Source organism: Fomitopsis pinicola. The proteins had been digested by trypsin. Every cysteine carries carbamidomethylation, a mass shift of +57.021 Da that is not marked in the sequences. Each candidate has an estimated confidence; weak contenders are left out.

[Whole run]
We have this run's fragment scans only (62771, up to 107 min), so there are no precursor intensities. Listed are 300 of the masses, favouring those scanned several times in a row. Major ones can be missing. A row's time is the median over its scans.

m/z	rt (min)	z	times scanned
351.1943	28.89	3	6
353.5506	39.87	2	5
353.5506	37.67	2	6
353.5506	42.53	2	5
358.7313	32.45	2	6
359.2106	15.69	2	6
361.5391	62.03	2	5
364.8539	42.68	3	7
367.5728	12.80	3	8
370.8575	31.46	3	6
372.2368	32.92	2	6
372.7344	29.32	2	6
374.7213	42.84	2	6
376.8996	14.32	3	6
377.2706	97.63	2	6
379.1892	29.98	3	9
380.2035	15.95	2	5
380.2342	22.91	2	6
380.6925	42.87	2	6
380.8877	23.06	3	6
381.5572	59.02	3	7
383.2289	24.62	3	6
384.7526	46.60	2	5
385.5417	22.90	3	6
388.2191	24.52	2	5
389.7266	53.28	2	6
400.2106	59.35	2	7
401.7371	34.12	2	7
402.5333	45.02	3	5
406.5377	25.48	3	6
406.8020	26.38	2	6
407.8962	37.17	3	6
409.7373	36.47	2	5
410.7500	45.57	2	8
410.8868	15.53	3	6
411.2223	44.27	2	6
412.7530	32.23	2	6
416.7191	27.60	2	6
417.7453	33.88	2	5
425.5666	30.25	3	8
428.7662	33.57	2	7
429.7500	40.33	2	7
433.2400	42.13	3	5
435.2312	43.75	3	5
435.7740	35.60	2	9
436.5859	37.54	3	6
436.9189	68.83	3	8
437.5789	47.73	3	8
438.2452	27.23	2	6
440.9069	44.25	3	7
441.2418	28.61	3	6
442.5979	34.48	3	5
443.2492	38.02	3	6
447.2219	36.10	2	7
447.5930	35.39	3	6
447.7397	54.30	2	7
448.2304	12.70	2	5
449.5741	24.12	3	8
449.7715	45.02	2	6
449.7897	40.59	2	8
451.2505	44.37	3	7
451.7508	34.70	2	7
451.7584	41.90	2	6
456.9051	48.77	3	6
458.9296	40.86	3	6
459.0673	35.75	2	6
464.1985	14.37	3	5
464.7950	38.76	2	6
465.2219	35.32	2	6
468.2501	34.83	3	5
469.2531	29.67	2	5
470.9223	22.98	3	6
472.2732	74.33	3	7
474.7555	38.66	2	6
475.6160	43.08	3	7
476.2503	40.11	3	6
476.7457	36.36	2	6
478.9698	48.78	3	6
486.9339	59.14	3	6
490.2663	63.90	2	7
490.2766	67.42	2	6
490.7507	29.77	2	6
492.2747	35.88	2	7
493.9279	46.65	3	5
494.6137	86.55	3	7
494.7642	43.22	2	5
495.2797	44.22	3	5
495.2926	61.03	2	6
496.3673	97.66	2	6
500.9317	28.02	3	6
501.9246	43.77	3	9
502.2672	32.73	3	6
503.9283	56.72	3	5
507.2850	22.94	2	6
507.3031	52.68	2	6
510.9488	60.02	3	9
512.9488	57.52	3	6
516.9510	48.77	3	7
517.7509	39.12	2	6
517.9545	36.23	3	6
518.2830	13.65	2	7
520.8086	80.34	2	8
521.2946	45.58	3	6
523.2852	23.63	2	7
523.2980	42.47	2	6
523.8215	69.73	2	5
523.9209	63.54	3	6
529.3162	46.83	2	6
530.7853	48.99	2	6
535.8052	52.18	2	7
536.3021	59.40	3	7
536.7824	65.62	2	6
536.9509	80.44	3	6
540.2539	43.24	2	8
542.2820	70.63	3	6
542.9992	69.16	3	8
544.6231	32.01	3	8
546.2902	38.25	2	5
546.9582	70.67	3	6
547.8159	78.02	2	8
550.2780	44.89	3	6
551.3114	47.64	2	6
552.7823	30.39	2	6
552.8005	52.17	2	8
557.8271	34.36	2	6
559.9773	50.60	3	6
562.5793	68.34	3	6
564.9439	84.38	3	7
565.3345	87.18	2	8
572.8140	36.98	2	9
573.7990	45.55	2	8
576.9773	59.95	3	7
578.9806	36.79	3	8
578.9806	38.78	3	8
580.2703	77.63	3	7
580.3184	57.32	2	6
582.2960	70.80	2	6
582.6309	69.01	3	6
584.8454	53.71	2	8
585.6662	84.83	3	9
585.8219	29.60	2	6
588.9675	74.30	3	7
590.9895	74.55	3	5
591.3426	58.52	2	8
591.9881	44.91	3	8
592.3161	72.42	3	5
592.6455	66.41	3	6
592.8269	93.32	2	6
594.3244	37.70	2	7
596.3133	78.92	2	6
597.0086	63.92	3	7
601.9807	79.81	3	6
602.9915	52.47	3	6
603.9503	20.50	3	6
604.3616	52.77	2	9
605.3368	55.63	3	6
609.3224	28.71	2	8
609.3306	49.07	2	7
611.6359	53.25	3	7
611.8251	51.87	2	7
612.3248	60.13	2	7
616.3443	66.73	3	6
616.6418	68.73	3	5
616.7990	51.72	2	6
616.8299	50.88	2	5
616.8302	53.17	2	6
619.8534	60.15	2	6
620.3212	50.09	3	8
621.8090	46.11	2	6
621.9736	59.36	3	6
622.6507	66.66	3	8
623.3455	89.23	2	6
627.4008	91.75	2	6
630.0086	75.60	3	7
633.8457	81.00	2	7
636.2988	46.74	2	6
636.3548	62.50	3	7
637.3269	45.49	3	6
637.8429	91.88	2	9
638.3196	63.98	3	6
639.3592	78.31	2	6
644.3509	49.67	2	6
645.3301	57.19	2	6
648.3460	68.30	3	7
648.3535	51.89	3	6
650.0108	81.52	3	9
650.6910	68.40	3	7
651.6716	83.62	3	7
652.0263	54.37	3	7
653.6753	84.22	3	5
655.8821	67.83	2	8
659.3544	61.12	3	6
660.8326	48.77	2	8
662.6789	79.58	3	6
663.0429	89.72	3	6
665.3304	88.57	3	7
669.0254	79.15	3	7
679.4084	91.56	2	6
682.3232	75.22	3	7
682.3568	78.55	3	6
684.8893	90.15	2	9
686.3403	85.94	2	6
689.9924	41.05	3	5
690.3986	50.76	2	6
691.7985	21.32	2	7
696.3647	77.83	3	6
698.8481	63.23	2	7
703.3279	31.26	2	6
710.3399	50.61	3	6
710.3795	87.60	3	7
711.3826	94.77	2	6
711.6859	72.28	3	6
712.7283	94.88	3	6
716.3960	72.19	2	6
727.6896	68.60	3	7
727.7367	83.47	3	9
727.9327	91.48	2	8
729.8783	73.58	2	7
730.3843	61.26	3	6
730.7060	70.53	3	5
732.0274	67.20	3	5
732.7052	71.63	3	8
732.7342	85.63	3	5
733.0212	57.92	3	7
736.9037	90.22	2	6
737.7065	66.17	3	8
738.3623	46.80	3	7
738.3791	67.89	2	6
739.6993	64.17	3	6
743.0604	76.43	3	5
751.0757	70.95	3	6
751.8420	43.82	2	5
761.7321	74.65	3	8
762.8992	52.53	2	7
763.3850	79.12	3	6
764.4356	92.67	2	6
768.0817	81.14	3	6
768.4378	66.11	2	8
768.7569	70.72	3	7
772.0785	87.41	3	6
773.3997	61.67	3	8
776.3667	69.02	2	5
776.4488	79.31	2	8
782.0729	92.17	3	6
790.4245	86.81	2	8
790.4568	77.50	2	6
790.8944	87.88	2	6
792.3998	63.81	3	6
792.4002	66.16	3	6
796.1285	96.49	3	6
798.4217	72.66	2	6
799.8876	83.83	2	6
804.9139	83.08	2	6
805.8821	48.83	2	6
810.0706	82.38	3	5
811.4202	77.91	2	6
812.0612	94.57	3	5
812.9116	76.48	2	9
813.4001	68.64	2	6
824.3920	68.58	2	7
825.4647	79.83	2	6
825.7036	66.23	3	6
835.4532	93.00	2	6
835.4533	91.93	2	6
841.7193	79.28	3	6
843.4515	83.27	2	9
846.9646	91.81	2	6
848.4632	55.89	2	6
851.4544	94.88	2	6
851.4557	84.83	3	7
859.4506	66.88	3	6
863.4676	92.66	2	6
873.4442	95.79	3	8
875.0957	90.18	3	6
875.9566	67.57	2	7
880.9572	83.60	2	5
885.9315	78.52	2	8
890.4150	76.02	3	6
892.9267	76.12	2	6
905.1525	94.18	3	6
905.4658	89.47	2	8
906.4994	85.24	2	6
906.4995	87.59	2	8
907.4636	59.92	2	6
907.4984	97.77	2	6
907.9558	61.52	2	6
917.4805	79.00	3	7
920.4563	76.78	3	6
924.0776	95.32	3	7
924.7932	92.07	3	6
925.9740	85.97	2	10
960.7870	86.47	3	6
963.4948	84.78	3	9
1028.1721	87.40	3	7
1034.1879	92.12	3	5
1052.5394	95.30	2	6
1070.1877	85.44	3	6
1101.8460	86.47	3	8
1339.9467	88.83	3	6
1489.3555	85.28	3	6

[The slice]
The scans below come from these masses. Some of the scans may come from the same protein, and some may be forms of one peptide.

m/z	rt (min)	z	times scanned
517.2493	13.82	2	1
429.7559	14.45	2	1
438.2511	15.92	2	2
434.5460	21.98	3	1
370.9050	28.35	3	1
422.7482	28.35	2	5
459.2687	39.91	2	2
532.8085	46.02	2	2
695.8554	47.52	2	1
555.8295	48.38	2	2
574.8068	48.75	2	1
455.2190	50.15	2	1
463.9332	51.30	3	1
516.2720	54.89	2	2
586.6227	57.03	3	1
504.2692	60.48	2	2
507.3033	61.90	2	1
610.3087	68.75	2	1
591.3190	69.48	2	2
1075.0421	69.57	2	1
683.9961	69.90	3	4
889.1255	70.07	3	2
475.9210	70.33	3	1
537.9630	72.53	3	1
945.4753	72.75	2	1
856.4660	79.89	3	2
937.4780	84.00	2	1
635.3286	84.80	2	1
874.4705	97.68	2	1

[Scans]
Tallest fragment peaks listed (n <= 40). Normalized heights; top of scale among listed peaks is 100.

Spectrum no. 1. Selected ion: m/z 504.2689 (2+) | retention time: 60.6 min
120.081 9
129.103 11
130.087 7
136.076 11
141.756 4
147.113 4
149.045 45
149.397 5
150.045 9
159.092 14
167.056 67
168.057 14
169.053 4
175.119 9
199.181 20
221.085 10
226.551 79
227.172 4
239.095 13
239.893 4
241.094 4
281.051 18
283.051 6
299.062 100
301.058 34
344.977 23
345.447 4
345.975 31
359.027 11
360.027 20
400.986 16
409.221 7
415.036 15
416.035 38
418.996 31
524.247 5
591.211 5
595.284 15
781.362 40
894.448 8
Hits:
1. ILWADYAR: 99%
From: Cytosolic endo-beta-N-acetylglucosaminidase TIM barrel domain-containing protein (FOMPIDRAFT_150128, S8E8Y5, Fomitopsis schrenkii)
Explained peaks:
* 175.12 = y1
* 409.22 = y3
* 524.25 = y4
* 595.28 = y5
* 781.36 = y6
* 894.45 = y7
* 199.18 = a2
* 136.08 = imm Y
* 159.09 = imm W

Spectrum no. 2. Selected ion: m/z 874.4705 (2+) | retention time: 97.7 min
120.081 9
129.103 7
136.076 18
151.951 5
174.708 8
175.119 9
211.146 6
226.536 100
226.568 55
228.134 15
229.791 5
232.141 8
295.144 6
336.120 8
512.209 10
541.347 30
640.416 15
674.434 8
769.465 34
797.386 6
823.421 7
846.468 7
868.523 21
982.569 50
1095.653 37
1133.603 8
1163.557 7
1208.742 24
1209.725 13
Hits:
1. GFDGYLLNVEVPLVGR: 99%
From: Cytosolic endo-beta-N-acetylglucosaminidase TIM barrel domain-containing protein (FOMPIDRAFT_150128, S8E8Y5, Fomitopsis schrenkii)
Explained peaks:
* 175.12 = y1
* 232.14 = y2
* 541.35 = y5
* 640.42 = y6
* 769.47 = y7
* 868.52 = y8
* 982.57 = y9
* 1095.65 = y10
* 1208.74 = y11
* 211.15 = internal PL
* 228.13 = internal LN
* 336.12 = internal DGY
* 120.08 = imm F
* 136.08 = imm Y

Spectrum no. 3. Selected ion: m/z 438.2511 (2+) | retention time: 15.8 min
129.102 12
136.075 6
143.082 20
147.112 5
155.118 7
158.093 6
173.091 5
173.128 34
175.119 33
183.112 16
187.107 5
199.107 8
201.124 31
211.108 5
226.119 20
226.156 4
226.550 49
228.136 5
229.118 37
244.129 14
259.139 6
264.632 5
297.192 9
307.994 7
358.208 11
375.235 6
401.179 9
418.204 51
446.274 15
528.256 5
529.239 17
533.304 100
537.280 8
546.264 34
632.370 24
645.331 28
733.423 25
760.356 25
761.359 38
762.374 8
Hits:
1. AATVSAVTR: 99%
From: cAMP-dependent protein kinase regulatory subunit (FOMPIDRAFT_1015072, S8FX12, Fomitopsis schrenkii)
Explained peaks:
* 175.12 = y1
* 375.24 = y3
* 446.27 = y4
* 533.30 = y5
* 632.37 = y6
* 733.42 = y7
* 143.08 = b2
* 244.13 = b3
* 158.09 = y1-NH3
* 259.14 = y2-NH3
* 358.21 = y3-NH3
* 226.12 = b3-H2O

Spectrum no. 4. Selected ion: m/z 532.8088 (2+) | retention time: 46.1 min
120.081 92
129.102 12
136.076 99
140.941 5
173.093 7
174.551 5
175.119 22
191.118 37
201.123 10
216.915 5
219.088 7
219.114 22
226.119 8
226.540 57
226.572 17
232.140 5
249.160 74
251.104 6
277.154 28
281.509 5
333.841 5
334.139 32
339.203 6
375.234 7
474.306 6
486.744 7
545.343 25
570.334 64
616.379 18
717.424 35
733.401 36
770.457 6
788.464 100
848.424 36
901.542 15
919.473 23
Hits:
1. YLATAAVLSR: 99%
From: Eukaryotic translation initiation factor 3 subunit E (INT6, S8FJG6, Fomitopsis schrenkii)
Explained peaks:
* 175.12 = y1
* 375.23 = y3
* 474.31 = y4
* 545.34 = y5
* 616.38 = y6
* 717.42 = y7
* 788.46 = y8
* 901.54 = y9
* 277.15 = b2
* 770.46 = y8-H2O
* 249.16 = a2
* 173.09 = internal AT
* 201.12 = internal LS
* 136.08 = imm Y
Probably mixed in: FADYPQLGR, 2+, precursor 533.77. Ions: b2 219.11, y2 232.14, b3 334.14, y5 570.33, y6 733.40, y7 848.42

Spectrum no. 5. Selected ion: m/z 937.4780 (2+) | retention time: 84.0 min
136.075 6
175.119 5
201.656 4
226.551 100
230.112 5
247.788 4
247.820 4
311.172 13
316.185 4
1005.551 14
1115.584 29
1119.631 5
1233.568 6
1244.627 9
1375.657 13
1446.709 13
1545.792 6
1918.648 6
Hits:
1. AASVVAMEPSTLWQLDR: 90%
From: cAMP-dependent protein kinase regulatory subunit (FOMPIDRAFT_1015072, S8FX12, Fomitopsis schrenkii)
Explained peaks:
* 175.12 = y1
* 1115.58 = y9
* 1244.63 = y10
* 1375.66 = y11
* 1446.71 = y12
* 1545.79 = y13
* 230.11 = b3
* 311.17 = b4-H2O

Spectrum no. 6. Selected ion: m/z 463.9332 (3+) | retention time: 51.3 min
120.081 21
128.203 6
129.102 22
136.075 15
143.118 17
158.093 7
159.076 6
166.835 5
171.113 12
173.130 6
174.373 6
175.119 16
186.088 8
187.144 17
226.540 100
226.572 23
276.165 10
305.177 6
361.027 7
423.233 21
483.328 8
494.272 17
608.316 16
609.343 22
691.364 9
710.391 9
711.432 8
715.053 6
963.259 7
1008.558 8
Hits:
1. LKVAALDANAFTR: 98%
From: cAMP-dependent protein kinase regulatory subunit (FOMPIDRAFT_1015072, S8FX12, Fomitopsis schrenkii)
Explained peaks:
* 175.12 = y1
* 276.17 = y2
* 423.23 = y3
* 494.27 = y4
* 608.32 = y5
* 483.33 = b5
* 711.43 = b7
* 158.09 = y1-NH3
* 120.08 = imm F

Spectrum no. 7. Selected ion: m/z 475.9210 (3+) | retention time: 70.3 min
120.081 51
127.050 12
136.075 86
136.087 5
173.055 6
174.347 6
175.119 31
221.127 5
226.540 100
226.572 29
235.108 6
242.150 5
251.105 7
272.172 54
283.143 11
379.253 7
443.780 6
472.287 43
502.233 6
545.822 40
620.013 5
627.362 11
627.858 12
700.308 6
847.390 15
Hits:
1. GDYFGELSLLRR: 99%
From: cAMP-dependent protein kinase regulatory subunit (FOMPIDRAFT_1015072, S8FX12, Fomitopsis schrenkii)
Explained peaks:
* 175.12 = y1
* 379.25 = y6(2+)
* 443.78 = y7(2+)
* 472.29 = y8(2+)
* 545.82 = y9(2+)
* 627.36 = y10(2+)
* 173.06 = b2
* 120.08 = imm F
* 136.08 = imm Y
* 627.86 = y10(2+) 13C

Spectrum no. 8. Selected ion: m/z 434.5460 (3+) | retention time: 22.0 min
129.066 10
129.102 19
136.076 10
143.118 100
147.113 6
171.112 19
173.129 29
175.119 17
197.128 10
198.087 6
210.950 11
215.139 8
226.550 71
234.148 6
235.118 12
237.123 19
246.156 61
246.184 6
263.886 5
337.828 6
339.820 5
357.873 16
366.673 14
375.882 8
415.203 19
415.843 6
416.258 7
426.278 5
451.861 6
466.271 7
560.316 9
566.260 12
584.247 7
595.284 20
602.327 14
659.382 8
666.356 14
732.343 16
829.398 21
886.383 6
Hits:
1. GLGASSPHSFDAR: 99%
From: Cytosolic endo-beta-N-acetylglucosaminidase TIM barrel domain-containing protein (FOMPIDRAFT_150128, S8E8Y5, Fomitopsis schrenkii)
Explained peaks:
* 175.12 = y1
* 246.16 = y2
* 595.28 = y5
* 732.34 = y6
* 366.67 = y6(2+)
* 829.40 = y7
* 415.20 = y7(2+)
* 566.26 = y11(2+)
* 171.11 = b2
* 143.12 = a2
* 129.07 = internal GA
* 235.12 = internal PH
* 584.25 = internal PHSFD

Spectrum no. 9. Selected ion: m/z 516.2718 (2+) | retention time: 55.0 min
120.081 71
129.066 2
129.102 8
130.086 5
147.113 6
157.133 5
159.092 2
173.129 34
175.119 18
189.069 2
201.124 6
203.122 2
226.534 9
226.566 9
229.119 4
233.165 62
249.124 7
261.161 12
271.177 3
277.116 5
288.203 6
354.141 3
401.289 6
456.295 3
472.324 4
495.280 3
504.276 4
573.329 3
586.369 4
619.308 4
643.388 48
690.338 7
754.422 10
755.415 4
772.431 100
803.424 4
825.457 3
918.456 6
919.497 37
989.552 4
Hits:
1. IDIADLSER: 90%
From: Eukaryotic translation initiation factor 3 subunit E (INT6, S8FJG6, Fomitopsis schrenkii)
Explained peaks:
* 175.12 = y1
* 504.28 = y4
* 619.31 = y5
* 690.34 = y6
* 803.42 = y7
* 918.46 = y8
* 229.12 = b2
* 201.12 = a2

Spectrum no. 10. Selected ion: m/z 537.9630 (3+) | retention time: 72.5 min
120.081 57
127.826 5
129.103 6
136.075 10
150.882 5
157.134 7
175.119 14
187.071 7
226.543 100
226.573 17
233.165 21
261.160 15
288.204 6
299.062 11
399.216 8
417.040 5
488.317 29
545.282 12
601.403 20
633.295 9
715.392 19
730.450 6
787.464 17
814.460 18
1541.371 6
Hits:
1. LTKGDYFGELSLLR: 90%
From: cAMP-dependent protein kinase regulatory subunit (FOMPIDRAFT_1015072, S8FX12, Fomitopsis schrenkii)
Explained peaks:
* 175.12 = y1
* 288.20 = y2
* 488.32 = y4
* 601.40 = y5
* 730.45 = y6
* 787.46 = y7
* 120.08 = imm F
* 136.08 = imm Y

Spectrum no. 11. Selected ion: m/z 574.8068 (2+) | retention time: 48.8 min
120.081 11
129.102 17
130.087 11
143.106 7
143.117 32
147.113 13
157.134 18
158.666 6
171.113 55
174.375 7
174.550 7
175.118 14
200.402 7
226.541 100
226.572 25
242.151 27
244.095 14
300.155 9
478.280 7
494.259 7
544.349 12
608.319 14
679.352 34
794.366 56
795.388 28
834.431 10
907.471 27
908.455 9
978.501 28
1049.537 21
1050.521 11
Against scan 6, this peptide measures about 241.18 Da lighter. The peaks in common include scan 6's y1 and y5. Moved by the same mass: scan 6's b5 to 242.15 (b3 here).
Hits:
1. VAALDANAFTR: 99%
From: cAMP-dependent protein kinase regulatory subunit (FOMPIDRAFT_1015072, S8FX12, Fomitopsis schrenkii)
Explained peaks:
* 175.12 = y1
* 608.32 = y5
* 679.35 = y6
* 907.47 = y8
* 978.50 = y9
* 1049.54 = y10
* 171.11 = b2
* 242.15 = b3
* 143.12 = a2
* 300.16 = internal ALD
* 120.08 = imm F

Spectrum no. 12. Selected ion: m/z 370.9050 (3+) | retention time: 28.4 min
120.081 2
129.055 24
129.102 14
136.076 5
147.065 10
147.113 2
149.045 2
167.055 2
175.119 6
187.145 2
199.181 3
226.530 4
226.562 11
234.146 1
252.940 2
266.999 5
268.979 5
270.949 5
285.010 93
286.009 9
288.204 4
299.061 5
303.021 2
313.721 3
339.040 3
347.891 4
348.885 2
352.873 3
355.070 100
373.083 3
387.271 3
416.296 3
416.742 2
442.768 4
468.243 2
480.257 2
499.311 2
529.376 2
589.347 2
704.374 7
Hits:
1. LLVGRLPQSK: 75%
From: Cytosolic endo-beta-N-acetylglucosaminidase TIM barrel domain-containing protein (FOMPIDRAFT_150128, S8E8Y5, Fomitopsis schrenkii), if the peptide is right
Explained peaks:
* 147.11 = y1
* 234.15 = y2
* 442.77 = y8(2+)
* 499.31 = y9(2+)
* 129.10 = y1-H2O
* 199.18 = a2

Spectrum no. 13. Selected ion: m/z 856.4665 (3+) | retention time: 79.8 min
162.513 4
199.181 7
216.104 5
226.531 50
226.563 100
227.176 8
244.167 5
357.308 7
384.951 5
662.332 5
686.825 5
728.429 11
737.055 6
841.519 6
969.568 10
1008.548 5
Hits:
1. LLLGTHTSGQAQDYLQIATAQLPK: 90%
From: Uncharacterized protein (FOMPIDRAFT_1058699, S8EJG0, Fomitopsis schrenkii)
Explained peaks:
* 244.17 = y2
* 728.43 = y7
* 841.52 = y8
* 969.57 = y9
* 227.18 = b2
* 1008.55 = b10
* 199.18 = a2

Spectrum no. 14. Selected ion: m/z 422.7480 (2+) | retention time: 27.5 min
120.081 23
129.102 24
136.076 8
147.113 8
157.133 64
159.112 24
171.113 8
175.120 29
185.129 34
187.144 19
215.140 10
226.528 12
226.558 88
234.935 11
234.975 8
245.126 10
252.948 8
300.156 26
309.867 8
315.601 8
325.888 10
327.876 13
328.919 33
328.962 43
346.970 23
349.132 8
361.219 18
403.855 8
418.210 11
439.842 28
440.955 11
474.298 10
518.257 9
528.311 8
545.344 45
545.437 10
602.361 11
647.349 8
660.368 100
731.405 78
Hits:
1. IADALVSR: 99%
From: cAMP-dependent protein kinase regulatory subunit (FOMPIDRAFT_1015072, S8FX12, Fomitopsis schrenkii)
Explained peaks:
* 175.12 = y1
* 361.22 = y3
* 474.30 = y4
* 545.34 = y5
* 660.37 = y6
* 731.41 = y7
* 185.13 = b2
* 300.16 = b3
* 245.13 = y2-NH3
* 528.31 = y5-NH3
* 157.13 = a2

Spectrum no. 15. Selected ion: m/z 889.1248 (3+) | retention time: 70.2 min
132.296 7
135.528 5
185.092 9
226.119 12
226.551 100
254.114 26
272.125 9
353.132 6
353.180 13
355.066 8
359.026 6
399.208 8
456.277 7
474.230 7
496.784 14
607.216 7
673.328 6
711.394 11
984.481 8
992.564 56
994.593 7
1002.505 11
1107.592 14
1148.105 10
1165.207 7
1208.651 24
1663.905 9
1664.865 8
Hits:
1. SPSVPQFTSAPSASITDPALAQLHSR: 90%
From: Eukaryotic translation initiation factor 3 subunit E (INT6, S8FJG6, Fomitopsis schrenkii)
Explained peaks:
* 399.21 = y3
* 711.39 = y6
* 992.56 = y9
* 496.78 = y9(2+)
* 1107.59 = y10
* 1208.65 = y11
* 1663.91 = y16
* 1148.11 = y22(2+)
* 185.09 = b2
* 272.13 = b3
* 1002.51 = b10
* 254.11 = b3-H2O
* 353.18 = b4-H2O
* 984.48 = b10-H2O
* 226.12 = internal PQ

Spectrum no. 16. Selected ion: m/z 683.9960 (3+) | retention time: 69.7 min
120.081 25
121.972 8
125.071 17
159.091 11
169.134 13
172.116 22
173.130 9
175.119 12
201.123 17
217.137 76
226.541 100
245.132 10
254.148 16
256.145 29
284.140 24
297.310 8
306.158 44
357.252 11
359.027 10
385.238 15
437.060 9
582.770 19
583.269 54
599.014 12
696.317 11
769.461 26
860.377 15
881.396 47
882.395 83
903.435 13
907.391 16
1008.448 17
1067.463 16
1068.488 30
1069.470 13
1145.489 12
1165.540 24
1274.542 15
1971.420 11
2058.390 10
Hits:
1. MLGTLIFEHTEGASDCLR: 90%
From: Cytosolic endo-beta-N-acetylglucosaminidase TIM barrel domain-containing protein (FOMPIDRAFT_150128, S8E8Y5, Fomitopsis schrenkii)
Explained peaks:
* 175.12 = y1
* 907.39 = y8
* 1008.45 = y9
* 1145.49 = y10
* 1274.54 = y11
* 903.44 = y16(2+)
* 245.13 = b2
* 284.14 = b3-H2O
* 217.14 = a2
* 120.08 = imm F

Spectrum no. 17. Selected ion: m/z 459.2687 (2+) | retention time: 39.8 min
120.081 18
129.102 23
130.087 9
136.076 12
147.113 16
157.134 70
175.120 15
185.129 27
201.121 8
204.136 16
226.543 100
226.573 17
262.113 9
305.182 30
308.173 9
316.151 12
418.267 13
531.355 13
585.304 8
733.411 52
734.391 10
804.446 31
Hits:
1. LASDILTGK: 99%
From: Eukaryotic translation initiation factor 3 subunit E (INT6, S8FJG6, Fomitopsis schrenkii)
Explained peaks:
* 147.11 = y1
* 204.14 = y2
* 305.18 = y3
* 418.27 = y4
* 531.36 = y5
* 733.41 = y7
* 804.45 = y8
* 185.13 = b2
* 129.10 = y1-H2O
* 130.09 = y1-NH3
* 201.12 = y4-NH3(2+)
* 157.13 = a2
* 316.15 = internal SDI

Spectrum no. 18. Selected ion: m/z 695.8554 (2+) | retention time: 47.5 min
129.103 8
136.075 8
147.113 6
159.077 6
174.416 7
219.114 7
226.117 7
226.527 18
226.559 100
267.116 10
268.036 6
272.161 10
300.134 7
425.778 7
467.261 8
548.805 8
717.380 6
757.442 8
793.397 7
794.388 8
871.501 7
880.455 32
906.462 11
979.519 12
Hits:
1. YMPQNPDLIATK: 85%
From: Uncharacterized protein (FOMPIDRAFT_1058699, S8EJG0, Fomitopsis schrenkii)
Explained peaks:
* 147.11 = y1
* 757.44 = y7
* 871.50 = y8
* 548.81 = y10(2+)
* 129.10 = y1-H2O
* 267.12 = a2
* 136.08 = imm Y

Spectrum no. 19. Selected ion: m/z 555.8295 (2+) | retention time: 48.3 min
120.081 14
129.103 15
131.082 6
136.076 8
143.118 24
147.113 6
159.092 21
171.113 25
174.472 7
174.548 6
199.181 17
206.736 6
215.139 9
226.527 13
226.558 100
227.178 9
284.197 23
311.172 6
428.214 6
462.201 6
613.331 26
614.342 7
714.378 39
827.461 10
Hits:
1. GILLTGPPGTGK: 90%
From: AAA+ ATPase domain-containing protein (FOMPIDRAFT_1021144, S8G797, Fomitopsis schrenkii)
Explained peaks:
* 147.11 = y1
* 613.33 = y7
* 714.38 = y8
* 827.46 = y9
* 171.11 = b2
* 284.20 = b3
* 129.10 = y1-H2O
* 143.12 = a2

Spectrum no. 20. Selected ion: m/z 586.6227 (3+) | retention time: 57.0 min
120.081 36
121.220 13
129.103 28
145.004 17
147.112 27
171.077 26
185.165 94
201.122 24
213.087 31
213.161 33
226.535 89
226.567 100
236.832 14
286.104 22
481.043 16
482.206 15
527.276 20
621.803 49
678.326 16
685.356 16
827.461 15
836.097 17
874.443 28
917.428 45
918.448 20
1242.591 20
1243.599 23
Hits:
1. VLSTDPDLTMSAHWGK: 90%
From: Eukaryotic translation initiation factor 3 subunit E (INT6, S8FJG6, Fomitopsis schrenkii)
Explained peaks:
* 147.11 = y1
* 527.28 = y4
* 917.43 = y8
* 1242.59 = y11
* 621.80 = y11(2+)
* 213.16 = b2
* 129.10 = y1-H2O
* 185.17 = a2
* 1243.60 = y11 13C

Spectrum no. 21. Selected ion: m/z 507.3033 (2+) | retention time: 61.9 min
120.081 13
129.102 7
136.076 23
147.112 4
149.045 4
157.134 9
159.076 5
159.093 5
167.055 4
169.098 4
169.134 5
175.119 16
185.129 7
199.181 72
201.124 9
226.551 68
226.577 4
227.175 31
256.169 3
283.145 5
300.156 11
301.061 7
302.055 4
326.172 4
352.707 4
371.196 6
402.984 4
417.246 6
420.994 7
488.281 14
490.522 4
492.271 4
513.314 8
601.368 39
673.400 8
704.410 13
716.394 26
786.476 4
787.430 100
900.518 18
Hits:
1. LLADLALER: 99%
From: Cytosolic endo-beta-N-acetylglucosaminidase TIM barrel domain-containing protein (FOMPIDRAFT_150128, S8E8Y5, Fomitopsis schrenkii)
Explained peaks:
* 175.12 = y1
* 417.25 = y3
* 488.28 = y4
* 601.37 = y5
* 716.39 = y6
* 787.43 = y7
* 900.52 = y8
* 227.18 = b2
* 199.18 = a2
* 157.13 = internal LA-CO
* 185.13 = internal LA
* 300.16 = internal LAD

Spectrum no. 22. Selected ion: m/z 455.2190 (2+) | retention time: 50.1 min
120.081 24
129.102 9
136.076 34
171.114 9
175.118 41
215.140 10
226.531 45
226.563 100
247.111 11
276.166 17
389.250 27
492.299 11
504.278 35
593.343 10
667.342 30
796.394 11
Hits:
1. [Acetyl]-AEYDLTR: 99%
From: Eukaryotic translation initiation factor 3 subunit E (INT6, S8FJG6, Fomitopsis schrenkii)
Explained peaks:
* 175.12 = y1
* 276.17 = y2
* 389.25 = y3
* 504.28 = y4
* 667.34 = y5
* 215.14 = internal LT
* 136.08 = imm Y

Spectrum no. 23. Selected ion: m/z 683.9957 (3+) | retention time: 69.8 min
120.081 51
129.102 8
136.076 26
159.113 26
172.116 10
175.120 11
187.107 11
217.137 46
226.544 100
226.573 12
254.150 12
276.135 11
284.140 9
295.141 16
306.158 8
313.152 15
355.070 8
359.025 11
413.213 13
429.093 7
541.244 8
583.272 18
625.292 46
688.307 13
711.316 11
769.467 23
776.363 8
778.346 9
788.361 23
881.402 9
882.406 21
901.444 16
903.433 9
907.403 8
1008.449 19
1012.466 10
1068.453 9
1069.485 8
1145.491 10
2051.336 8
Same precursor as scan 16 and at about the same time. Recurring here: scan 16's y1, y8, y9, y10 and y16(2+).
Hits:
1. MLGTLIFEHTEGASDCLR: 90%
From: Cytosolic endo-beta-N-acetylglucosaminidase TIM barrel domain-containing protein (FOMPIDRAFT_150128, S8E8Y5, Fomitopsis schrenkii)
Explained peaks:
* 175.12 = y1
* 778.35 = y7
* 907.40 = y8
* 1008.45 = y9
* 1145.49 = y10
* 711.32 = y12(2+)
* 903.43 = y16(2+)
* 284.14 = b3-H2O
* 217.14 = a2
* 120.08 = imm F

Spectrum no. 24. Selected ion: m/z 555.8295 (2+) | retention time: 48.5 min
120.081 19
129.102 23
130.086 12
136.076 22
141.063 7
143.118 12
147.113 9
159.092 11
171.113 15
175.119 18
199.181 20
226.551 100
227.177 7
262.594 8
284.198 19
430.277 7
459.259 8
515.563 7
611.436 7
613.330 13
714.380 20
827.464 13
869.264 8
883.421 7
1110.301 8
Same precursor as scan 19 and at about the same time. Shared peaks include that scan's b2, b3, y1, y7, y8 and y9.
Hits:
1. GILLTGPPGTGK: 99%
From: AAA+ ATPase domain-containing protein (FOMPIDRAFT_1021144, S8G797, Fomitopsis schrenkii)
Explained peaks:
* 147.11 = y1
* 459.26 = y5
* 613.33 = y7
* 714.38 = y8
* 827.46 = y9
* 171.11 = b2
* 284.20 = b3
* 129.10 = y1-H2O
* 130.09 = y1-NH3
* 143.12 = a2

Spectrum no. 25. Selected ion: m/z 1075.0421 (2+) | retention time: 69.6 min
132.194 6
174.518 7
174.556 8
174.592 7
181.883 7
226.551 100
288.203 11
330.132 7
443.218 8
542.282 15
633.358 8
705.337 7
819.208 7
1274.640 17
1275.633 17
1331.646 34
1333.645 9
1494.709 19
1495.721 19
Hits:
1. VAEELIYGPANVTSGASSDLR: 90%
From: AAA+ ATPase domain-containing protein (FOMPIDRAFT_1021144, S8G797, Fomitopsis schrenkii)
Explained peaks:
* 288.20 = y2
* 1274.64 = y13
* 1331.65 = y14
* 1494.71 = y15
* 542.28 = b5
* 330.13 = internal AEE
* 1275.63 = y13 13C
* 1495.72 = y15 13C

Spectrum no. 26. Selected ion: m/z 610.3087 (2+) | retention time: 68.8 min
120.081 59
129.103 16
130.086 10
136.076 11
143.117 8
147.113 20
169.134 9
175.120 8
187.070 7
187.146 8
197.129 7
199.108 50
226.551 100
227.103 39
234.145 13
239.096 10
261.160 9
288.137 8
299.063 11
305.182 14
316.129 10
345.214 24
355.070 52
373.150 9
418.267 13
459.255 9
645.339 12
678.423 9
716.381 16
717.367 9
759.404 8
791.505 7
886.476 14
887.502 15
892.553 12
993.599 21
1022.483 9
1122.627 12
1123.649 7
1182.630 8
Hits:
1. EGFGLAWNPTK: 99%
From: Uncharacterized protein (FOMPIDRAFT_1058699, S8EJG0, Fomitopsis schrenkii)
Explained peaks:
* 147.11 = y1
* 345.21 = y3
* 459.26 = y4
* 645.34 = y5
* 716.38 = y6
* 886.48 = y8
* 187.07 = b2
* 129.10 = y1-H2O
* 130.09 = y1-NH3
* 316.13 = b3-H2O
* 373.15 = b4-H2O
* 120.08 = imm F

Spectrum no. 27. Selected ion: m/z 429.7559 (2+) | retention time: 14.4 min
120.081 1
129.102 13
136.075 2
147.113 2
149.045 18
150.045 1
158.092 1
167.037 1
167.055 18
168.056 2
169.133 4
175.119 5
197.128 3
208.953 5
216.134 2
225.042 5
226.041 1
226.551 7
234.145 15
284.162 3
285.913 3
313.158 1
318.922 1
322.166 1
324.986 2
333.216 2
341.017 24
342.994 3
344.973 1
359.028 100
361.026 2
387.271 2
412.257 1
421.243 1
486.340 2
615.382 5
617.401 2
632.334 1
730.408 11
Hits:
1. KDEVVIR: 90%
From: cAMP-dependent protein kinase regulatory subunit (FOMPIDRAFT_1015072, S8FX12, Fomitopsis schrenkii)
Explained peaks:
* 175.12 = y1
* 387.27 = y3
* 486.34 = y4
* 615.38 = y5
* 730.41 = y6
* 158.09 = y1-NH3
* 216.13 = a2
* 421.24 = precursor-NH3(2+)

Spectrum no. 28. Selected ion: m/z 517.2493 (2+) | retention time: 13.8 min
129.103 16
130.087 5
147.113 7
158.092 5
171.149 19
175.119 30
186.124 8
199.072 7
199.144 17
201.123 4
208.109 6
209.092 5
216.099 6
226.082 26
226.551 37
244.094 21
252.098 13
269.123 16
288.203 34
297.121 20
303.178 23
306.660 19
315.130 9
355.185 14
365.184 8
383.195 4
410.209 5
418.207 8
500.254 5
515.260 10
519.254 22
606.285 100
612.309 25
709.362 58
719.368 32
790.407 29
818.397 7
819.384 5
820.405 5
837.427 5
Hits:
1. ENALSTNER: 99%
From: Eukaryotic translation initiation factor 3 subunit E (INT6, S8FJG6, Fomitopsis schrenkii)
Explained peaks:
* 175.12 = y1
* 418.21 = y3
* 519.25 = y4
* 606.29 = y5
* 719.37 = y6
* 790.41 = y7
* 244.09 = b2
* 315.13 = b3
* 158.09 = y1-NH3
* 226.08 = b2-H2O
* 297.12 = b3-H2O
* 410.21 = b4-H2O
* 216.10 = a2
* 201.12 = internal LS

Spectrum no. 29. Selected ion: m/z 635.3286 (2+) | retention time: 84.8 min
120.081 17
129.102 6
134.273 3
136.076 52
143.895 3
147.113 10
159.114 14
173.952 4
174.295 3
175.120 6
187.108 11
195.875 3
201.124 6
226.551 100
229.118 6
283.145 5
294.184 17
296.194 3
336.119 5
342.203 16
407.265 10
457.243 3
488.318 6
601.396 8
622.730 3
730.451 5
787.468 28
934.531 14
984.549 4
Relative to scan 10, this peptide measures about 342.22 Da lighter. The peaks in common include that scan's y1, y4, y5, y6 and y7.
Hits:
1. GDYFGELSLLR: 99%
From: cAMP-dependent protein kinase regulatory subunit (FOMPIDRAFT_1015072, S8FX12, Fomitopsis schrenkii)
Explained peaks:
* 175.12 = y1
* 488.32 = y4
* 601.40 = y5
* 730.45 = y6
* 787.47 = y7
* 934.53 = y8
* 336.12 = b3
* 120.08 = imm F
* 136.08 = imm Y

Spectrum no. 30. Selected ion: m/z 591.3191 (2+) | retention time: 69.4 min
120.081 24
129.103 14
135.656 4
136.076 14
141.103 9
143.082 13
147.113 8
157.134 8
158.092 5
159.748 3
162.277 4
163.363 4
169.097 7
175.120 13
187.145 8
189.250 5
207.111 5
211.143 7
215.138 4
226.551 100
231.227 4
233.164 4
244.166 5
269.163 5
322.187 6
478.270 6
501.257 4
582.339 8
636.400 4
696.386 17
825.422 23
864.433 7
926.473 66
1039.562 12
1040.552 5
Hits:
1. AAITENFIFR: 99%
From: cAMP-dependent protein kinase regulatory subunit (FOMPIDRAFT_1015072, S8FX12, Fomitopsis schrenkii)
Explained peaks:
* 175.12 = y1
* 322.19 = y2
* 582.34 = y4
* 696.39 = y5
* 825.42 = y6
* 926.47 = y7
* 1039.56 = y8
* 143.08 = b2
* 158.09 = y1-NH3
* 187.15 = internal IT-CO
* 215.14 = internal IT
* 120.08 = imm F

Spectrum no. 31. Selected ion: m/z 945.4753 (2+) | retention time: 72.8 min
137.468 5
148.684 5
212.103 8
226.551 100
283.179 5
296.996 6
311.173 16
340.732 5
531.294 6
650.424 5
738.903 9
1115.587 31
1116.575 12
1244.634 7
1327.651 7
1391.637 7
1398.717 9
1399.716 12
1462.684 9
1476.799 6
Against scan 5, this peptide measures about 15.99 Da heavier. Recurring here: scan 5's y9 and y10. Shifted by that mass: that scan's y11 to 1391.64, y12 to 1462.68.
Hits:
1. AASVVAM[Oxidation]EPSTLWQLDR: 90%
From: cAMP-dependent protein kinase regulatory subunit (FOMPIDRAFT_1015072, S8FX12, Fomitopsis schrenkii)
Explained peaks:
* 531.29 = y4
* 1115.59 = y9
* 1244.63 = y10
* 1391.64 = y11
* 1462.68 = y12
* 212.10 = b3-H2O
* 311.17 = b4-H2O

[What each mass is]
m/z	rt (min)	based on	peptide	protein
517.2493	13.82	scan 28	ENALSTNER	INT6
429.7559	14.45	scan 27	KDEVVIR	cAMP-dependent protein kinase regulatory subunit (S8FX12)
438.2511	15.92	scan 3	AATVSAVTR	cAMP-dependent protein kinase regulatory subunit (S8FX12)
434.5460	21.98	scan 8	GLGASSPHSFDAR	Cytosolic endo-beta-N-acetylglucosaminidase TIM barrel domain-containing protein (S8E8Y5)
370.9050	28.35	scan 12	LLVGRLPQSK (uncertain)	Cytosolic endo-beta-N-acetylglucosaminidase TIM barrel domain-containing protein (S8E8Y5), if the peptide is right
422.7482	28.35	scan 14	IADALVSR	cAMP-dependent protein kinase regulatory subunit (S8FX12)
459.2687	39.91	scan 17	LASDILTGK	INT6
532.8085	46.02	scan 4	YLATAAVLSR	INT6
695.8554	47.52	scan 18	YMPQNPDLIATK	Uncharacterized protein (S8EJG0)
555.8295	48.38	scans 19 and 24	GILLTGPPGTGK	AAA+ ATPase domain-containing protein (S8G797)
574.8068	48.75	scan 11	VAALDANAFTR	cAMP-dependent protein kinase regulatory subunit (S8FX12)
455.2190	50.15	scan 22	[Acetyl]-AEYDLTR	INT6
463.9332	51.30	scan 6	LKVAALDANAFTR	cAMP-dependent protein kinase regulatory subunit (S8FX12)
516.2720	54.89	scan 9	IDIADLSER	INT6
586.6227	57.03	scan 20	VLSTDPDLTMSAHWGK	INT6
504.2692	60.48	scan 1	ILWADYAR	Cytosolic endo-beta-N-acetylglucosaminidase TIM barrel domain-containing protein (S8E8Y5)
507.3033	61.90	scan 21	LLADLALER	Cytosolic endo-beta-N-acetylglucosaminidase TIM barrel domain-containing protein (S8E8Y5)
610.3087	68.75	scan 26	EGFGLAWNPTK	Uncharacterized protein (S8EJG0)
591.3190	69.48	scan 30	AAITENFIFR	cAMP-dependent protein kinase regulatory subunit (S8FX12)
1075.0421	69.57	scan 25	VAEELIYGPANVTSGASSDLR	AAA+ ATPase domain-containing protein (S8G797)
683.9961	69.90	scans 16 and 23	MLGTLIFEHTEGASDCLR	Cytosolic endo-beta-N-acetylglucosaminidase TIM barrel domain-containing protein (S8E8Y5)
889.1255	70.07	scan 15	SPSVPQFTSAPSASITDPALAQLHSR	INT6
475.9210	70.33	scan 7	GDYFGELSLLRR	cAMP-dependent protein kinase regulatory subunit (S8FX12)
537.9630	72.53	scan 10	LTKGDYFGELSLLR	cAMP-dependent protein kinase regulatory subunit (S8FX12)
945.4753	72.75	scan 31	AASVVAM[Oxidation]EPSTLWQLDR	cAMP-dependent protein kinase regulatory subunit (S8FX12)
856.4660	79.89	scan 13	LLLGTHTSGQAQDYLQIATAQLPK	Uncharacterized protein (S8EJG0)
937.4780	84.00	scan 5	AASVVAMEPSTLWQLDR	cAMP-dependent protein kinase regulatory subunit (S8FX12)
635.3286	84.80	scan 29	GDYFGELSLLR	cAMP-dependent protein kinase regulatory subunit (S8FX12)
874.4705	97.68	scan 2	GFDGYLLNVEVPLVGR	Cytosolic endo-beta-N-acetylglucosaminidase TIM barrel domain-containing protein (S8E8Y5)

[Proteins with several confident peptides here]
- Scans 1, 2, 8, 16, 21 and 23: 5 peptides of Cytosolic endo-beta-N-acetylglucosaminidase TIM barrel domain-containing protein (FOMPIDRAFT_150128, S8E8Y5, Fomitopsis schrenkii). These scans cover residues 110-127, 158-182, 527-539 and 613-620 of its 750 residues. Scan 12 may belong here too.
- Scans 3, 5, 6, 7, 10, 11, 14, 27, 29, 30 and 31: 10 peptides of cAMP-dependent protein kinase regulatory subunit (FOMPIDRAFT_1015072, S8FX12, Fomitopsis schrenkii). These scans cover residues 215-224, 245-251, 326-342, 381-388, 435-449, 453-461 and 469-481 of its 986 residues.
- Scans 4, 9, 15, 17, 20, 22 and 28: 7 peptides of Eukaryotic translation initiation factor 3 subunit E (INT6, S8FJG6, Fomitopsis schrenkii). These scans cover residues 2-8, 76-84, 155-179, 198-223, 267-276 and 368-376 of its 462 residues.
- Scans 13, 18 and 26: 3 peptides of Uncharacterized protein (FOMPIDRAFT_1058699, S8EJG0, Fomitopsis schrenkii). These scans cover residues 71-94, 144-155 and 191-201 of its 460 residues.
- Scans 19, 24 and 25: 2 peptides of AAA+ ATPase domain-containing protein (FOMPIDRAFT_1021144, S8G797, Fomitopsis schrenkii). These scans cover residues 360-371 and 644-664 of its 777 residues.